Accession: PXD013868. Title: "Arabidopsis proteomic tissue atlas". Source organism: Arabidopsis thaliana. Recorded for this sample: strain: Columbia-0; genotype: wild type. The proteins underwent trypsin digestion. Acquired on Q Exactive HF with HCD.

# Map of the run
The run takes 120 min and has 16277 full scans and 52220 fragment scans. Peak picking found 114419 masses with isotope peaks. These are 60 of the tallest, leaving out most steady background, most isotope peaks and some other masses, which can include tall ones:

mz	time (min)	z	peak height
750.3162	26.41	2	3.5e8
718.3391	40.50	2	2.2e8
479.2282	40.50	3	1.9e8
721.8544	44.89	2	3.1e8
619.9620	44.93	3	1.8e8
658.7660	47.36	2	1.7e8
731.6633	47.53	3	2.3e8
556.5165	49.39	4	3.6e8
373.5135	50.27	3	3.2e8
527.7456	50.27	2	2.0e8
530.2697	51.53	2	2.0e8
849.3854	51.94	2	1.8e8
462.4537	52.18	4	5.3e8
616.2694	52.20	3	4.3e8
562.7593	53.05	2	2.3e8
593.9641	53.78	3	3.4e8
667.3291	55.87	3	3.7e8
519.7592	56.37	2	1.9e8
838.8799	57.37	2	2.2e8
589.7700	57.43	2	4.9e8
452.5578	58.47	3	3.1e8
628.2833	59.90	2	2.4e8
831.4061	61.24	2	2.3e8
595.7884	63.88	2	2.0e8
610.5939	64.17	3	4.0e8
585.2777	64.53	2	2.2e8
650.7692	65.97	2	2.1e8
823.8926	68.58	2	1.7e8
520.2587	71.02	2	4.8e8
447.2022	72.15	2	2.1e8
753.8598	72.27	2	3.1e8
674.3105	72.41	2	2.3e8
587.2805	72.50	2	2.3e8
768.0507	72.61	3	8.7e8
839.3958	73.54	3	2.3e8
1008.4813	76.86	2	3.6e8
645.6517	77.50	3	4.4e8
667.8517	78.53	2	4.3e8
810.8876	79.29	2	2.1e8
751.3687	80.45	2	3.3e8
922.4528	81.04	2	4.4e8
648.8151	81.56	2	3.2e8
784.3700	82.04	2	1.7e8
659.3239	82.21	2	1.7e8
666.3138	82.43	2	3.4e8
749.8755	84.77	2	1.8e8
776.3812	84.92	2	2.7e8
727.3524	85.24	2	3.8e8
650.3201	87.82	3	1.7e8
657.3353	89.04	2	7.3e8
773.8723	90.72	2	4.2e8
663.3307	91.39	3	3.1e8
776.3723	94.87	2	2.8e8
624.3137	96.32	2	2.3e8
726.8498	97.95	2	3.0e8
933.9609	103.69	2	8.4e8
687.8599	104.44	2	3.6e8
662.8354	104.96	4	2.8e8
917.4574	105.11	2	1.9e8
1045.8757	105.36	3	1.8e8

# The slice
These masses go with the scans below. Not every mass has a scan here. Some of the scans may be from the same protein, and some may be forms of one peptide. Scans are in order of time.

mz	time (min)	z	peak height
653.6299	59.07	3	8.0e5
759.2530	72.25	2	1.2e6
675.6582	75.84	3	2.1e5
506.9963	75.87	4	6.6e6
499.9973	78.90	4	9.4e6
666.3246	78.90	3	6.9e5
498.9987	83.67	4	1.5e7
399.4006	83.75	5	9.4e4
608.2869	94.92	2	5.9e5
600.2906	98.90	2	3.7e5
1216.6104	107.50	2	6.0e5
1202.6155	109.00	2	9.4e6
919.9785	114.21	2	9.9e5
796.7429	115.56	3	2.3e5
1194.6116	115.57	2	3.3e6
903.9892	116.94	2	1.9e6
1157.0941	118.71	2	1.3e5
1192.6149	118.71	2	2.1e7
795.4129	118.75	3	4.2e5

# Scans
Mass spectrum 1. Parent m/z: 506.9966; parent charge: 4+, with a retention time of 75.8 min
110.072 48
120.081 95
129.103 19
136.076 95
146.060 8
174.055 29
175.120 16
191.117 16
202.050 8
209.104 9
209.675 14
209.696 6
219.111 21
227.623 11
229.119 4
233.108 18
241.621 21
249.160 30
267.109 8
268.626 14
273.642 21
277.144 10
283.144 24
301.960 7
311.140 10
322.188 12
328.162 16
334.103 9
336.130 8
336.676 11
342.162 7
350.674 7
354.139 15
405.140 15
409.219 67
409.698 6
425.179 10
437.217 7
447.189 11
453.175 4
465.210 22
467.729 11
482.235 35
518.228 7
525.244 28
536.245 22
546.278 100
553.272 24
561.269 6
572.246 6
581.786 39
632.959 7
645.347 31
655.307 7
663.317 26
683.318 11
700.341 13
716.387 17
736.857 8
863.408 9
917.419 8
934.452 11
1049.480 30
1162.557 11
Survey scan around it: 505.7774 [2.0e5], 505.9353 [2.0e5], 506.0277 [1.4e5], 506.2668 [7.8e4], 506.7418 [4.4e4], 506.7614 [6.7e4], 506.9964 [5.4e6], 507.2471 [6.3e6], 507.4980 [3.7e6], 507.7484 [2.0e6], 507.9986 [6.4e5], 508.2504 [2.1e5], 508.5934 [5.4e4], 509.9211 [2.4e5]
Proposed sequence: KSEHAFYLDW[+31.9898]AVHSFR (90%)
Source protein: 5-methyltetrahydropteroyltriglutamate--homocysteine methyltransferase 1 (MS1, O50008)
Interpreted peaks:
175.12 → y1
322.19 → y2
409.22 → y3
546.28 → y4
273.64 → y4++
645.35 → y5
716.39 → y6
934.45 → y7
467.73 → y7++
1049.48 → y8
525.24 → y8++
1162.56 → y9
581.79 → y9++
663.32 → y10++
736.86 → y11++
632.96 → y15+++
482.24 → b4
241.62 → b4++
553.27 → b5
700.34 → b6
350.67 → b6++
863.41 → b7
917.42 → y7-NH3
465.21 → b4-NH3
233.11 → b4-NH3++
536.25 → b5-NH3
268.63 → b5-NH3++
683.32 → b6-NH3
342.16 → b6-NH3++
191.12 → internal AF-CO
209.10 → internal HA
219.11 → internal AF
229.12 → internal LD
267.11 → internal EH
283.14 → internal FY-CO
311.14 → internal FY
334.10 → internal DW[+31.9898]
336.13 → internal SEH-H2O
354.14 → internal SEH
405.14 → internal DW[+31.9898]A
425.18 → internal SEHA
447.19 → internal LDW[+31.9898]
518.23 → internal LDW[+31.9898]A
110.07 → Imm-H
120.08 → Imm-F
136.08 → Imm-Y

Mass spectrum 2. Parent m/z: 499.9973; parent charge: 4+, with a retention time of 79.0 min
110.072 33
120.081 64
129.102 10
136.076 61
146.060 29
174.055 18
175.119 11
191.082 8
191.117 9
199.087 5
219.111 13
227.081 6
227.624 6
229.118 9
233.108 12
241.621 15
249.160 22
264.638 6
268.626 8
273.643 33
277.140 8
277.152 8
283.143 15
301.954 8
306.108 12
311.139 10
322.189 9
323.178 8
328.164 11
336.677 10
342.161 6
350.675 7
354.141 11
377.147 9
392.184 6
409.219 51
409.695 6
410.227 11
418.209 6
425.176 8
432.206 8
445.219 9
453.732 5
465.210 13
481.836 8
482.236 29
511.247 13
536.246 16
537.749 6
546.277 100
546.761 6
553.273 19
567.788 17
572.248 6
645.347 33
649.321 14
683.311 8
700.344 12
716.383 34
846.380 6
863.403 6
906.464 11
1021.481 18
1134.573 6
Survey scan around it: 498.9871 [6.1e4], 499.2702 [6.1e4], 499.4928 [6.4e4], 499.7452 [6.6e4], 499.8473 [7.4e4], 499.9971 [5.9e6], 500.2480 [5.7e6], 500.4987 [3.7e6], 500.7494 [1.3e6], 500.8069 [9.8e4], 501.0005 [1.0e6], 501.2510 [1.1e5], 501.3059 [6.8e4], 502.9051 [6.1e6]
Against scan 1, the neutral mass is about 28.00 Da lighter. The peaks in common include that scan's b7, y1, y2, y3, y4, y4++, y5 and y6. Moved by the same mass, divided by the ion's charge: scan 1's y7 to 906.46, y7++ to 453.73, y8 to 1021.48, y8++ to 511.25, y9 to 1134.57.
Proposed sequence: KSEHAFYLDW[+3.9949]AVHSFR (90%)
Source protein: 5-methyltetrahydropteroyltriglutamate--homocysteine methyltransferase 1 (MS1, O50008)
Interpreted peaks:
175.12 → y1
322.19 → y2
409.22 → y3
546.28 → y4
273.64 → y4++
645.35 → y5
323.18 → y5++
716.38 → y6
906.46 → y7
453.73 → y7++
1021.48 → y8
511.25 → y8++
1134.57 → y9
567.79 → y9++
649.32 → y10++
482.24 → b4
241.62 → b4++
553.27 → b5
277.14 → b5++
700.34 → b6
350.68 → b6++
863.40 → b7
432.21 → b7++
264.64 → y4-H2O++
445.22 → y7-NH3++
465.21 → b4-NH3
233.11 → b4-NH3++
536.25 → b5-NH3
268.63 → b5-NH3++
683.31 → b6-NH3
342.16 → b6-NH3++
846.38 → b7-NH3
537.75 → b9-NH3++
191.12 → internal AF-CO
219.11 → internal AF
229.12 → internal LD
249.16 → internal YL-CO
277.15 → internal YL
283.14 → internal FY-CO
306.11 → internal DW[+3.9949]
311.14 → internal FY
354.14 → internal SEH
377.15 → internal DW[+3.9949]A
392.18 → internal YLD
425.18 → internal SEHA
110.07 → Imm-H
120.08 → Imm-F
136.08 → Imm-Y

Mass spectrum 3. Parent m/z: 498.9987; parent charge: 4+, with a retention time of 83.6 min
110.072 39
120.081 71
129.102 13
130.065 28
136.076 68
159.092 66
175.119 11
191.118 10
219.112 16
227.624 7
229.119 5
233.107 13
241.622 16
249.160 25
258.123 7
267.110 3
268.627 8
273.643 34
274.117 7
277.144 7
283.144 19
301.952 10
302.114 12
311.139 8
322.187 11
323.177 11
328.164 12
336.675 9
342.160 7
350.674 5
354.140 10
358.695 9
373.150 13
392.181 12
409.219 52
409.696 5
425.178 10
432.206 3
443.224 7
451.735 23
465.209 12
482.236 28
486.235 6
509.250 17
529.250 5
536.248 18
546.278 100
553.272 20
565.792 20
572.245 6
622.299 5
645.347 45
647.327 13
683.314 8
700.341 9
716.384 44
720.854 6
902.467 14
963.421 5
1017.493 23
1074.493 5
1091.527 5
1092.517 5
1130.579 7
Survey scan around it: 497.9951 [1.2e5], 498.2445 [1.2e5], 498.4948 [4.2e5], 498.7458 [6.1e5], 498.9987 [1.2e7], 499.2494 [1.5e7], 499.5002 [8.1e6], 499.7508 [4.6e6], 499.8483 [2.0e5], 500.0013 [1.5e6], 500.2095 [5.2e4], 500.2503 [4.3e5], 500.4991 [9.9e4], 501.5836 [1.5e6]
Compared with scan 2, the neutral mass is about 3.99 Da lighter. The peaks in common include scan 2's y1, y2, y3, y4, y4++, y5, y5++ and y6. Moved by the same mass, divided by the ion's charge: scan 2's y7 to 902.47, y7++ to 451.74, y8 to 1017.49, y8++ to 509.25, y9 to 1130.58.
Proposed sequence: KSEHAFYLDWAVHSFR (99%)
Source protein: 5-methyltetrahydropteroyltriglutamate--homocysteine methyltransferase 1 (MS1, O50008)
Interpreted peaks:
175.12 → y1
322.19 → y2
409.22 → y3
546.28 → y4
273.64 → y4++
645.35 → y5
323.18 → y5++
716.38 → y6
358.70 → y6++
902.47 → y7
451.74 → y7++
1017.49 → y8
509.25 → y8++
1130.58 → y9
565.79 → y9++
647.33 → y10++
720.85 → y11++
622.30 → y15+++
482.24 → b4
241.62 → b4++
553.27 → b5
700.34 → b6
350.67 → b6++
432.21 → b7++
1091.53 → b9
529.25 → y4-NH3
443.22 → y7-NH3++
465.21 → b4-NH3
233.11 → b4-NH3++
536.25 → b5-NH3
268.63 → b5-NH3++
683.31 → b6-NH3
342.16 → b6-NH3++
1074.49 → b9-NH3
191.12 → internal AF-CO
219.11 → internal AF
229.12 → internal LD
258.12 → internal WA
267.11 → internal EH
274.12 → internal DW-CO
283.14 → internal FY-CO
302.11 → internal DW
311.14 → internal FY
354.14 → internal SEH
373.15 → internal DWA
392.18 → internal YLD
425.18 → internal SEHA
486.24 → internal LDWA
110.07 → Imm-H
120.08 → Imm-F
136.08 → Imm-Y
159.09 → Imm-W

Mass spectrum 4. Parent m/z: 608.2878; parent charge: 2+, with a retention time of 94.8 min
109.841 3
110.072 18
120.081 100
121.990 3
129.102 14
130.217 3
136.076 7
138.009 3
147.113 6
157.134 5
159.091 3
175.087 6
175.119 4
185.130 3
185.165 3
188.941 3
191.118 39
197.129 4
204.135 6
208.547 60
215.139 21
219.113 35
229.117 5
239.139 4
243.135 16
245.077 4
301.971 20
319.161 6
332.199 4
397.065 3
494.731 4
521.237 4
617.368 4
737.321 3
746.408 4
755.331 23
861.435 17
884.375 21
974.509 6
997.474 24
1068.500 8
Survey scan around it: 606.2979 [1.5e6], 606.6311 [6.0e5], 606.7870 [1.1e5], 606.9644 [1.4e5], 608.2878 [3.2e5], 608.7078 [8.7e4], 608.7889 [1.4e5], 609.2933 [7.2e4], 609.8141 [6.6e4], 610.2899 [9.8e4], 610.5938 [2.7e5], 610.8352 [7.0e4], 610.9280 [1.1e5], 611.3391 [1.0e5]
Proposed sequence: FALESFW[+15.9949]DGK (90%)
Source protein: 5-methyltetrahydropteroyltriglutamate--homocysteine methyltransferase 1 (MS1, O50008) (or a close relative)
Interpreted peaks:
147.11 → y1
204.14 → y2
319.16 → y3
521.24 → y4
755.33 → y6
884.38 → y7
997.47 → y8
1068.50 → y9
219.11 → b2
332.20 → b3
129.10 → y1-H2O
737.32 → y6-H2O
191.12 → a2
157.13 → internal AL-CO
185.13 → internal AL
215.14 → internal LE-CO
243.14 → internal LE
120.08 → Imm-F
159.09 → Imm-W

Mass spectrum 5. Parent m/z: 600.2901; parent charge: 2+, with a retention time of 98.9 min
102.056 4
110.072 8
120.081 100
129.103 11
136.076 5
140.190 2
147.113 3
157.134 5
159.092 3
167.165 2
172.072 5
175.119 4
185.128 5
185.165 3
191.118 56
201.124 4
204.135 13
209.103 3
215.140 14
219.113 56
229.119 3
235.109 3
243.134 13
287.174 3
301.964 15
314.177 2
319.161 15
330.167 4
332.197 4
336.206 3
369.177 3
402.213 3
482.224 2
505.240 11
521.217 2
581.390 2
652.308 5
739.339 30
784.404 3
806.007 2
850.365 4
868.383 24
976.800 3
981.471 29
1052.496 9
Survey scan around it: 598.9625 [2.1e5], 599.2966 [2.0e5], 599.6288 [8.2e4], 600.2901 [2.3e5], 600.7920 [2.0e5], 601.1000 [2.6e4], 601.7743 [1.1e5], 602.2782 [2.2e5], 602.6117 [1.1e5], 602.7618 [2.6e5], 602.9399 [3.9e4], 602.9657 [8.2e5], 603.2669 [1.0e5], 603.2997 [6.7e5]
Relative to scan 4, this peptide measures about 16.00 Da lighter. Shared peaks include scan 4's b2, b3, y1, y2 and y3. Moved by the same mass: scan 4's y4 to 505.24, y6 to 739.34, y7 to 868.38, y8 to 981.47, y9 to 1052.50.
Proposed sequence: FALESFWDGK (99%)
Source protein: 5-methyltetrahydropteroyltriglutamate--homocysteine methyltransferase 1 (MS1, O50008) (or a close relative)
Interpreted peaks:
147.11 → y1
204.14 → y2
319.16 → y3
505.24 → y4
652.31 → y5
739.34 → y6
868.38 → y7
981.47 → y8
1052.50 → y9
219.11 → b2
332.20 → b3
129.10 → y1-H2O
850.37 → y7-H2O
191.12 → a2
157.13 → internal AL-CO
185.13 → internal AL
215.14 → internal LE-CO
235.11 → internal SF
243.13 → internal LE
330.17 → internal LES
102.06 → Imm-E
120.08 → Imm-F
159.09 → Imm-W

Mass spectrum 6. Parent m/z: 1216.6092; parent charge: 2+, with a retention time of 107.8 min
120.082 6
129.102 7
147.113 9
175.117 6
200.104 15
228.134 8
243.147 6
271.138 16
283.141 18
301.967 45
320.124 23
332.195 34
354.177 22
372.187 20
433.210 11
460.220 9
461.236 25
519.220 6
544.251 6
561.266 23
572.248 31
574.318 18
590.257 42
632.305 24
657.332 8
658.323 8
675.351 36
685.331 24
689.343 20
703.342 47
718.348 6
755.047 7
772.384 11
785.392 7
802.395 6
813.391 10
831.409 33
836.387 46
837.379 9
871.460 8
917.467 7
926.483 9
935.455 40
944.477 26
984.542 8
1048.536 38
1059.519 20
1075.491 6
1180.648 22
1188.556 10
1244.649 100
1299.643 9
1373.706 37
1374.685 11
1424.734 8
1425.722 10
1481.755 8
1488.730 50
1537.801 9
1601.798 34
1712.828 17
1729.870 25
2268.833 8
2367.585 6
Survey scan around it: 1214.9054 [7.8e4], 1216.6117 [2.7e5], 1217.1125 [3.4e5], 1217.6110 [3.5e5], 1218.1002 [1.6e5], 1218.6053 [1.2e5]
Proposed sequence: AAGATW[+31.9898]IQLDEPVLVM[+15.9949]DLEGQK (90%)
Source protein: 5-methyltetrahydropteroyltriglutamate--homocysteine methyltransferase 1 (MS1, O50008)
Interpreted peaks:
147.11 → y1
332.20 → y3
461.24 → y4
574.32 → y5
689.34 → y6
836.39 → y7
935.46 → y8
1048.54 → y9
1244.65 → y11
1373.71 → y12
1488.73 → y13
1601.80 → y14
1729.87 → y15
200.10 → b3
271.14 → b4
372.19 → b5
590.26 → b6
703.34 → b7
831.41 → b8
944.48 → b9
1059.52 → b10
1188.56 → b11
129.10 → y1-H2O
772.38 → y7-CH4SO
984.54 → y9-CH4SO
1424.73 → y13-CH4SO
1712.83 → y15-NH3
354.18 → b5-H2O
572.25 → b6-H2O
685.33 → b7-H2O
813.39 → b8-H2O
926.48 → b9-H2O
243.15 → a4
675.35 → a7
320.12 → internal TW[+31.9898]
433.21 → internal TW[+31.9898]I
460.22 → internal W[+31.9898]IQ
561.27 → internal TW[+31.9898]IQ

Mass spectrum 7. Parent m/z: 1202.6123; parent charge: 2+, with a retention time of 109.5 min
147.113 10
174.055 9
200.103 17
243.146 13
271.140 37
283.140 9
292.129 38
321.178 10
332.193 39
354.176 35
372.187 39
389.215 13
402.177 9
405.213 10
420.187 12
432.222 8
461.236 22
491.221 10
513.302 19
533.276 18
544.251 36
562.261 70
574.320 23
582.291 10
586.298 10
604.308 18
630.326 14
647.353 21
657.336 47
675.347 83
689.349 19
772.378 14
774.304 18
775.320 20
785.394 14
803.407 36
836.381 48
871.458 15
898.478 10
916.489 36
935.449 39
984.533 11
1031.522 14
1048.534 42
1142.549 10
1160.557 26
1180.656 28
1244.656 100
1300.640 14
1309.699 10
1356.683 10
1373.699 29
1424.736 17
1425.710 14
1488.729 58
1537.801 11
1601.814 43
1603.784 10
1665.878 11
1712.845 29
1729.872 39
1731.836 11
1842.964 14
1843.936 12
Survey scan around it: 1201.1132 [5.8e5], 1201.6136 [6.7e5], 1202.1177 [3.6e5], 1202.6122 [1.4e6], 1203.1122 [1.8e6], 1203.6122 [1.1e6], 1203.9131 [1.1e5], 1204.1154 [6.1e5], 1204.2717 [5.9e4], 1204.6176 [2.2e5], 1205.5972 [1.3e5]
Compared with scan 6, the neutral mass is about 27.99 Da lighter. The peaks in common include that scan's y7, y8, y9, y11, y12, y13, y14 and y15. Shifted by that mass: scan 6's b6 to 562.26, b7 to 675.35, b8 to 803.41, b9 to 916.49, b10 to 1031.52.
Proposed sequence: AAGATW[+3.9949]IQLDEPVLVM[+15.9949]DLEGQK (90%)
Source protein: 5-methyltetrahydropteroyltriglutamate--homocysteine methyltransferase 1 (MS1, O50008)
Interpreted peaks:
147.11 → y1
332.19 → y3
461.24 → y4
574.32 → y5
689.35 → y6
836.38 → y7
935.45 → y8
1048.53 → y9
1244.66 → y11
1373.70 → y12
1488.73 → y13
1601.81 → y14
1729.87 → y15
1842.96 → y16
200.10 → b3
271.14 → b4
372.19 → b5
562.26 → b6
675.35 → b7
803.41 → b8
916.49 → b9
1031.52 → b10
1160.56 → b11
1356.68 → b13
871.46 → y8-CH4SO
984.53 → y9-CH4SO
1180.66 → y11-CH4SO
1309.70 → y12-CH4SO
1424.74 → y13-CH4SO
1665.88 → y15-CH4SO
1712.85 → y15-NH3
354.18 → b5-H2O
544.25 → b6-H2O
657.34 → b7-H2O
785.39 → b8-H2O
898.48 → b9-H2O
1142.55 → b11-H2O
243.15 → a4
647.35 → a7
292.13 → internal TW[+3.9949]
405.21 → internal TW[+3.9949]I
420.19 → internal GATW[+3.9949]
432.22 → internal W[+3.9949]IQ
533.28 → internal TW[+3.9949]IQ

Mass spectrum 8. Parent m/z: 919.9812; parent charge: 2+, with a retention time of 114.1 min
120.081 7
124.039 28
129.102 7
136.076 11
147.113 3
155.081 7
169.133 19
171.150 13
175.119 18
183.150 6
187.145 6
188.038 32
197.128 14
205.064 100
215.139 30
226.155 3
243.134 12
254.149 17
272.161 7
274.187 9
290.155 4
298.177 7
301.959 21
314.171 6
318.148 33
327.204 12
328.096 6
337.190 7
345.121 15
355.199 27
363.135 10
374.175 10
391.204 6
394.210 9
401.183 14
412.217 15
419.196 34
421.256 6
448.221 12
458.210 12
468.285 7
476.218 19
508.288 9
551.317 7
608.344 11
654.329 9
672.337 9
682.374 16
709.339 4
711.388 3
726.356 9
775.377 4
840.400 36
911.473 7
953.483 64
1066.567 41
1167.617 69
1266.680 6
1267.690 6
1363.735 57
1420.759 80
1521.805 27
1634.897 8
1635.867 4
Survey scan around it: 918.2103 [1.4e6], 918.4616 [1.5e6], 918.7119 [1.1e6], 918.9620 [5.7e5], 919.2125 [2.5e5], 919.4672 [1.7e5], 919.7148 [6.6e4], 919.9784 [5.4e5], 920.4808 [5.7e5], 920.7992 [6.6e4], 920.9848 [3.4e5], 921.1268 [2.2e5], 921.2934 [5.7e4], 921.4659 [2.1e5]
Proposed sequence: GM[+15.9949]LTGPVTILNW[+31.9898]SFVR (90%)
Source protein: 5-methyltetrahydropteroyltriglutamate--homocysteine methyltransferase 1 (MS1, O50008) (or a close relative)
Interpreted peaks:
175.12 → y1
274.19 → y2
421.26 → y3
508.29 → y4
726.36 → y5
840.40 → y6
953.48 → y7
1066.57 → y8
1167.62 → y9
1266.68 → y10
1363.74 → y11
682.37 → y11++
1420.76 → y12
1521.81 → y13
1634.90 → y14
205.06 → b2
318.15 → b3
419.20 → b4
476.22 → b5
672.34 → b7
254.15 → b3-CH4SO
355.20 → b4-CH4SO
401.18 → b4-H2O
412.22 → b5-CH4SO
458.21 → b5-H2O
608.34 → b7-CH4SO
654.33 → b7-H2O
290.16 → a3
391.20 → a4
448.22 → a5
155.08 → internal GP
169.13 → internal PV-CO
187.15 → internal LT-CO
197.13 → internal PV
215.14 → internal LT
272.16 → internal LTG
298.18 → internal PVT
120.08 → Imm-F
1267.69 → y10 iso1

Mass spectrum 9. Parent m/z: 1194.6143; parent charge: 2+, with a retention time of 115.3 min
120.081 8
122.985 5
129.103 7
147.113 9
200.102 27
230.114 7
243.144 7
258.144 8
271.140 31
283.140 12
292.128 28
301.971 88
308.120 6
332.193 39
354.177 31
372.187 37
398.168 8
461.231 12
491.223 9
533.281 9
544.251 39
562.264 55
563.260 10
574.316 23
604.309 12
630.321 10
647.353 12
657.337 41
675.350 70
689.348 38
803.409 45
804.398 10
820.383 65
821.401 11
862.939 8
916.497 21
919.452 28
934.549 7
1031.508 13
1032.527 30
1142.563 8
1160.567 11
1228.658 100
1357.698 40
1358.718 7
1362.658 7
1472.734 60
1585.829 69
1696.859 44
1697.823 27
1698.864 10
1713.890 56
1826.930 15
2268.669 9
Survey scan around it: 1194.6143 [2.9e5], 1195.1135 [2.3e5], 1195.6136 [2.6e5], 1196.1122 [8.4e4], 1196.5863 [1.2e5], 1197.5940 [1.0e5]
Against scan 7, this peptide measures about 16.00 Da lighter. Shared peaks include that scan's b9, b10, b11, y1, y3, y4, y5 and y6. Moved by the same mass: scan 7's y7 to 820.38, y8 to 919.45, y9 to 1032.53, y11 to 1228.66, y12 to 1357.70.
Proposed sequence: AAGATW[+3.9949]IQLDEPVLVMDLEGQK (90%)
Source protein: 5-methyltetrahydropteroyltriglutamate--homocysteine methyltransferase 1 (MS1, O50008)
Interpreted peaks:
147.11 → y1
332.19 → y3
461.23 → y4
574.32 → y5
689.35 → y6
820.38 → y7
919.45 → y8
1032.53 → y9
1228.66 → y11
1357.70 → y12
1472.73 → y13
1585.83 → y14
1713.89 → y15
1826.93 → y16
200.10 → b3
271.14 → b4
372.19 → b5
562.26 → b6
675.35 → b7
803.41 → b8
916.50 → b9
1031.51 → b10
1160.57 → b11
129.10 → y1-H2O
258.14 → y2-NH3
1696.86 → y15-NH3
354.18 → b5-H2O
544.25 → b6-H2O
657.34 → b7-H2O
1142.56 → b11-H2O
243.14 → a4
647.35 → a7
230.11 → internal GAT
292.13 → internal TW[+3.9949]

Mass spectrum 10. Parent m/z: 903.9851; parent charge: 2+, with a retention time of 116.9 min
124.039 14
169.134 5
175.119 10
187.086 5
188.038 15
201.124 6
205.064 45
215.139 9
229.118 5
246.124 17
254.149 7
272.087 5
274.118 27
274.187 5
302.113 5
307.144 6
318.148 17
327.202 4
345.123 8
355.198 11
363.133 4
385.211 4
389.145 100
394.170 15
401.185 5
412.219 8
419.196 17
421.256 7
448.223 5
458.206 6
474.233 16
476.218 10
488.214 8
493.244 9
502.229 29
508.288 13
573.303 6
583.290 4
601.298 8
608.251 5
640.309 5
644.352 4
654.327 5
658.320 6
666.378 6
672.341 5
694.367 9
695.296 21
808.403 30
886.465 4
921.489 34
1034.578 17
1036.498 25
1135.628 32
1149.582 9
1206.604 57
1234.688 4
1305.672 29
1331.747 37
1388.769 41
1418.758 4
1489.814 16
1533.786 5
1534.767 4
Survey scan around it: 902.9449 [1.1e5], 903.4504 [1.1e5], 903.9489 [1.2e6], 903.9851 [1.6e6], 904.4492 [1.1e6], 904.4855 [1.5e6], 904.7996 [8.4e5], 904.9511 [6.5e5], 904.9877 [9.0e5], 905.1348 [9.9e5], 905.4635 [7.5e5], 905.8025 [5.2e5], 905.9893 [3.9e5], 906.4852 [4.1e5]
Against scan 8, this peptide measures about 31.99 Da lighter. Recurring here: that scan's b3, b4, b5, b7, y1, y2, y3 and y4. Moved by the same mass: that scan's y5 to 694.37, y6 to 808.40, y7 to 921.49, y8 to 1034.58, y9 to 1135.63.
Proposed sequence: GM[+15.9949]LTGPVTILNWSFVR (99%)
Source protein: 5-methyltetrahydropteroyltriglutamate--homocysteine methyltransferase 1 (MS1, O50008) (or a close relative)
Interpreted peaks:
175.12 → y1
274.19 → y2
421.26 → y3
508.29 → y4
694.37 → y5
808.40 → y6
921.49 → y7
1034.58 → y8
1135.63 → y9
1234.69 → y10
1331.75 → y11
666.38 → y11++
1388.77 → y12
1489.81 → y13
205.06 → b2
318.15 → b3
419.20 → b4
476.22 → b5
672.34 → b7
886.47 → b9
1533.79 → b14
254.15 → b3-CH4SO
355.20 → b4-CH4SO
401.19 → b4-H2O
412.22 → b5-CH4SO
458.21 → b5-H2O
654.33 → b7-H2O
448.22 → a5
201.12 → internal VT
215.14 → internal LT
Likely also present: SWDIVGIDLISDVSC[+57.0215]K, 2+, precursor 903.95. Ions: b2 274.12, y2 307.14, b3 389.15, y4 493.24, b4 502.23, b5 601.30, b6 658.32, y9 1036.50, y10 1149.58, y11 1206.60, y12 1305.67, y13 1418.76

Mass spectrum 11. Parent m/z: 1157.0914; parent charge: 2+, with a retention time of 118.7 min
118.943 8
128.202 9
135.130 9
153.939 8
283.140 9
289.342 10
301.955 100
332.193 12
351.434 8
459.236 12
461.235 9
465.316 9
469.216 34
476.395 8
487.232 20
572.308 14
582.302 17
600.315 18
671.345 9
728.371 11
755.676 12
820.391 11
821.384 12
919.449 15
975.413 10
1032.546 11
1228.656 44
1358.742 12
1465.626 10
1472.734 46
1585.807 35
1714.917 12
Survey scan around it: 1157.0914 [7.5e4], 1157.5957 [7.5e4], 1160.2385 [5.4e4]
Relative to scan 9, this peptide measures about 75.05 Da lighter. The peaks in common include that scan's y3, y4, y7, y8, y9, y11, y13 and y14. Shifted by that mass: that scan's b7 to 600.32 (b6 here), b8 to 728.37 (b7 here).
Proposed sequence: AGATWIQLDEPVLVMDLEGQK (99%)
Source protein: 5-methyltetrahydropteroyltriglutamate--homocysteine methyltransferase 1 (MS1, O50008)
Interpreted peaks:
332.19 → y3
461.24 → y4
820.39 → y7
919.45 → y8
1032.55 → y9
1228.66 → y11
1472.73 → y13
1585.81 → y14
487.23 → b5
600.32 → b6
728.37 → b7
671.35 → y6-H2O
283.14 → b4-H2O
469.22 → b5-H2O
582.30 → b6-H2O
459.24 → a5

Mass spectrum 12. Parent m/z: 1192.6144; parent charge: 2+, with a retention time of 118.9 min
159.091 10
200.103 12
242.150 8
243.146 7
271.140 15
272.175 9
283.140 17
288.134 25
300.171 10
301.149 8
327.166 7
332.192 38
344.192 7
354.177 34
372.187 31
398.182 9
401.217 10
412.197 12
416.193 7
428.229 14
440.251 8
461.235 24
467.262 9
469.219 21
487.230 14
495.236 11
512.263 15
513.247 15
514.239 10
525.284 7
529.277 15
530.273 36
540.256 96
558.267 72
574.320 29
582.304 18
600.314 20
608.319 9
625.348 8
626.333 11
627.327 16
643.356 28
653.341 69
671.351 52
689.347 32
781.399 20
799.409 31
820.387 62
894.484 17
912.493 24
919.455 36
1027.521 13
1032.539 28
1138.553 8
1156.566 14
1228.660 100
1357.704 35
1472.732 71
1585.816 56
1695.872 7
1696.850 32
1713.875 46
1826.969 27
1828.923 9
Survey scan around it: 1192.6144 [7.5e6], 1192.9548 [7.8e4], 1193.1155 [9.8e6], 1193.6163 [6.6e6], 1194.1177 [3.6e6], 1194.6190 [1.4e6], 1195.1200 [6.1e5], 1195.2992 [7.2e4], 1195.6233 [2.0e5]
Against scan 9, the neutral mass is about 4.00 Da lighter. Shared peaks include scan 9's y8, y9, y11, y12, y13, y14, y15 and y16. Moved by the same mass: that scan's b6 to 558.27, b7 to 671.35, b8 to 799.41, b9 to 912.49, b10 to 1027.52.
Proposed sequence: AAGATWIQLDEPVLVMDLEGQK (99%)
Source protein: 5-methyltetrahydropteroyltriglutamate--homocysteine methyltransferase 1 (MS1, O50008)
Interpreted peaks:
332.19 → y3
461.24 → y4
574.32 → y5
689.35 → y6
820.39 → y7
919.46 → y8
1032.54 → y9
1228.66 → y11
1357.70 → y12
1472.73 → y13
1585.82 → y14
1713.88 → y15
1826.97 → y16
200.10 → b3
271.14 → b4
372.19 → b5
558.27 → b6
671.35 → b7
799.41 → b8
912.49 → b9
1027.52 → b10
1156.57 → b11
1695.87 → b16
1696.85 → y15-NH3
354.18 → b5-H2O
540.26 → b6-H2O
653.34 → b7-H2O
781.40 → b8-H2O
894.48 → b9-H2O
1138.55 → b11-H2O
243.15 → a4
344.19 → a5
530.27 → a6
643.36 → a7
242.15 → internal IQ
272.18 → internal WI-CO
288.13 → internal TW
300.17 → internal WI
301.15 → internal AGAT
401.22 → internal TWI
416.19 → internal GATW
428.23 → internal WIQ
529.28 → internal TWIQ
159.09 → Imm-W

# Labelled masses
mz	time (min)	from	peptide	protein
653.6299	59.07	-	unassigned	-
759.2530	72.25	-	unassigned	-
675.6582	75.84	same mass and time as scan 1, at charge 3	KSEHAFYLDW[+31.9898]AVHSFR	MS1
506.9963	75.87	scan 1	KSEHAFYLDW[+31.9898]AVHSFR	MS1
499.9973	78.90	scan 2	KSEHAFYLDW[+3.9949]AVHSFR	MS1
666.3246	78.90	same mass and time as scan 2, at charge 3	KSEHAFYLDW[+3.9949]AVHSFR	MS1
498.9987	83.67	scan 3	KSEHAFYLDWAVHSFR	MS1
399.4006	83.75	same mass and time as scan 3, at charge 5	KSEHAFYLDWAVHSFR	MS1
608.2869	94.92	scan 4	FALESFW[+15.9949]DGK	MS1 (or a close relative)
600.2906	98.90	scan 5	FALESFWDGK	MS1 (or a close relative)
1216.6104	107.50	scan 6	AAGATW[+31.9898]IQLDEPVLVM[+15.9949]DLEGQK	MS1
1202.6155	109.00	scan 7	AAGATW[+3.9949]IQLDEPVLVM[+15.9949]DLEGQK	MS1
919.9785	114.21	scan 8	GM[+15.9949]LTGPVTILNW[+31.9898]SFVR	MS1 (or a close relative)
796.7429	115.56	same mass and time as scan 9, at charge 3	AAGATW[+3.9949]IQLDEPVLVMDLEGQK	MS1
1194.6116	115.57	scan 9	AAGATW[+3.9949]IQLDEPVLVMDLEGQK	MS1
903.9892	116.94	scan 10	GM[+15.9949]LTGPVTILNWSFVR	MS1 (or a close relative)
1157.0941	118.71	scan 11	AGATWIQLDEPVLVMDLEGQK	MS1
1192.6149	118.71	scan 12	AAGATWIQLDEPVLVMDLEGQK	MS1
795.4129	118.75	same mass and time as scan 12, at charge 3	AAGATWIQLDEPVLVMDLEGQK	MS1

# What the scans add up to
- Scans 1, 2, 3, 4, 5, 6, 7, 8, 9, 10, 11 and 12: 5 peptides of 5-methyltetrahydropteroyltriglutamate--homocysteine methyltransferase 1 (MS1, O50008). These scans cover residues 19-28, 197-218, 556-571 and 617-632 of its 765 residues. 2 of the peptides could also come from a close relative.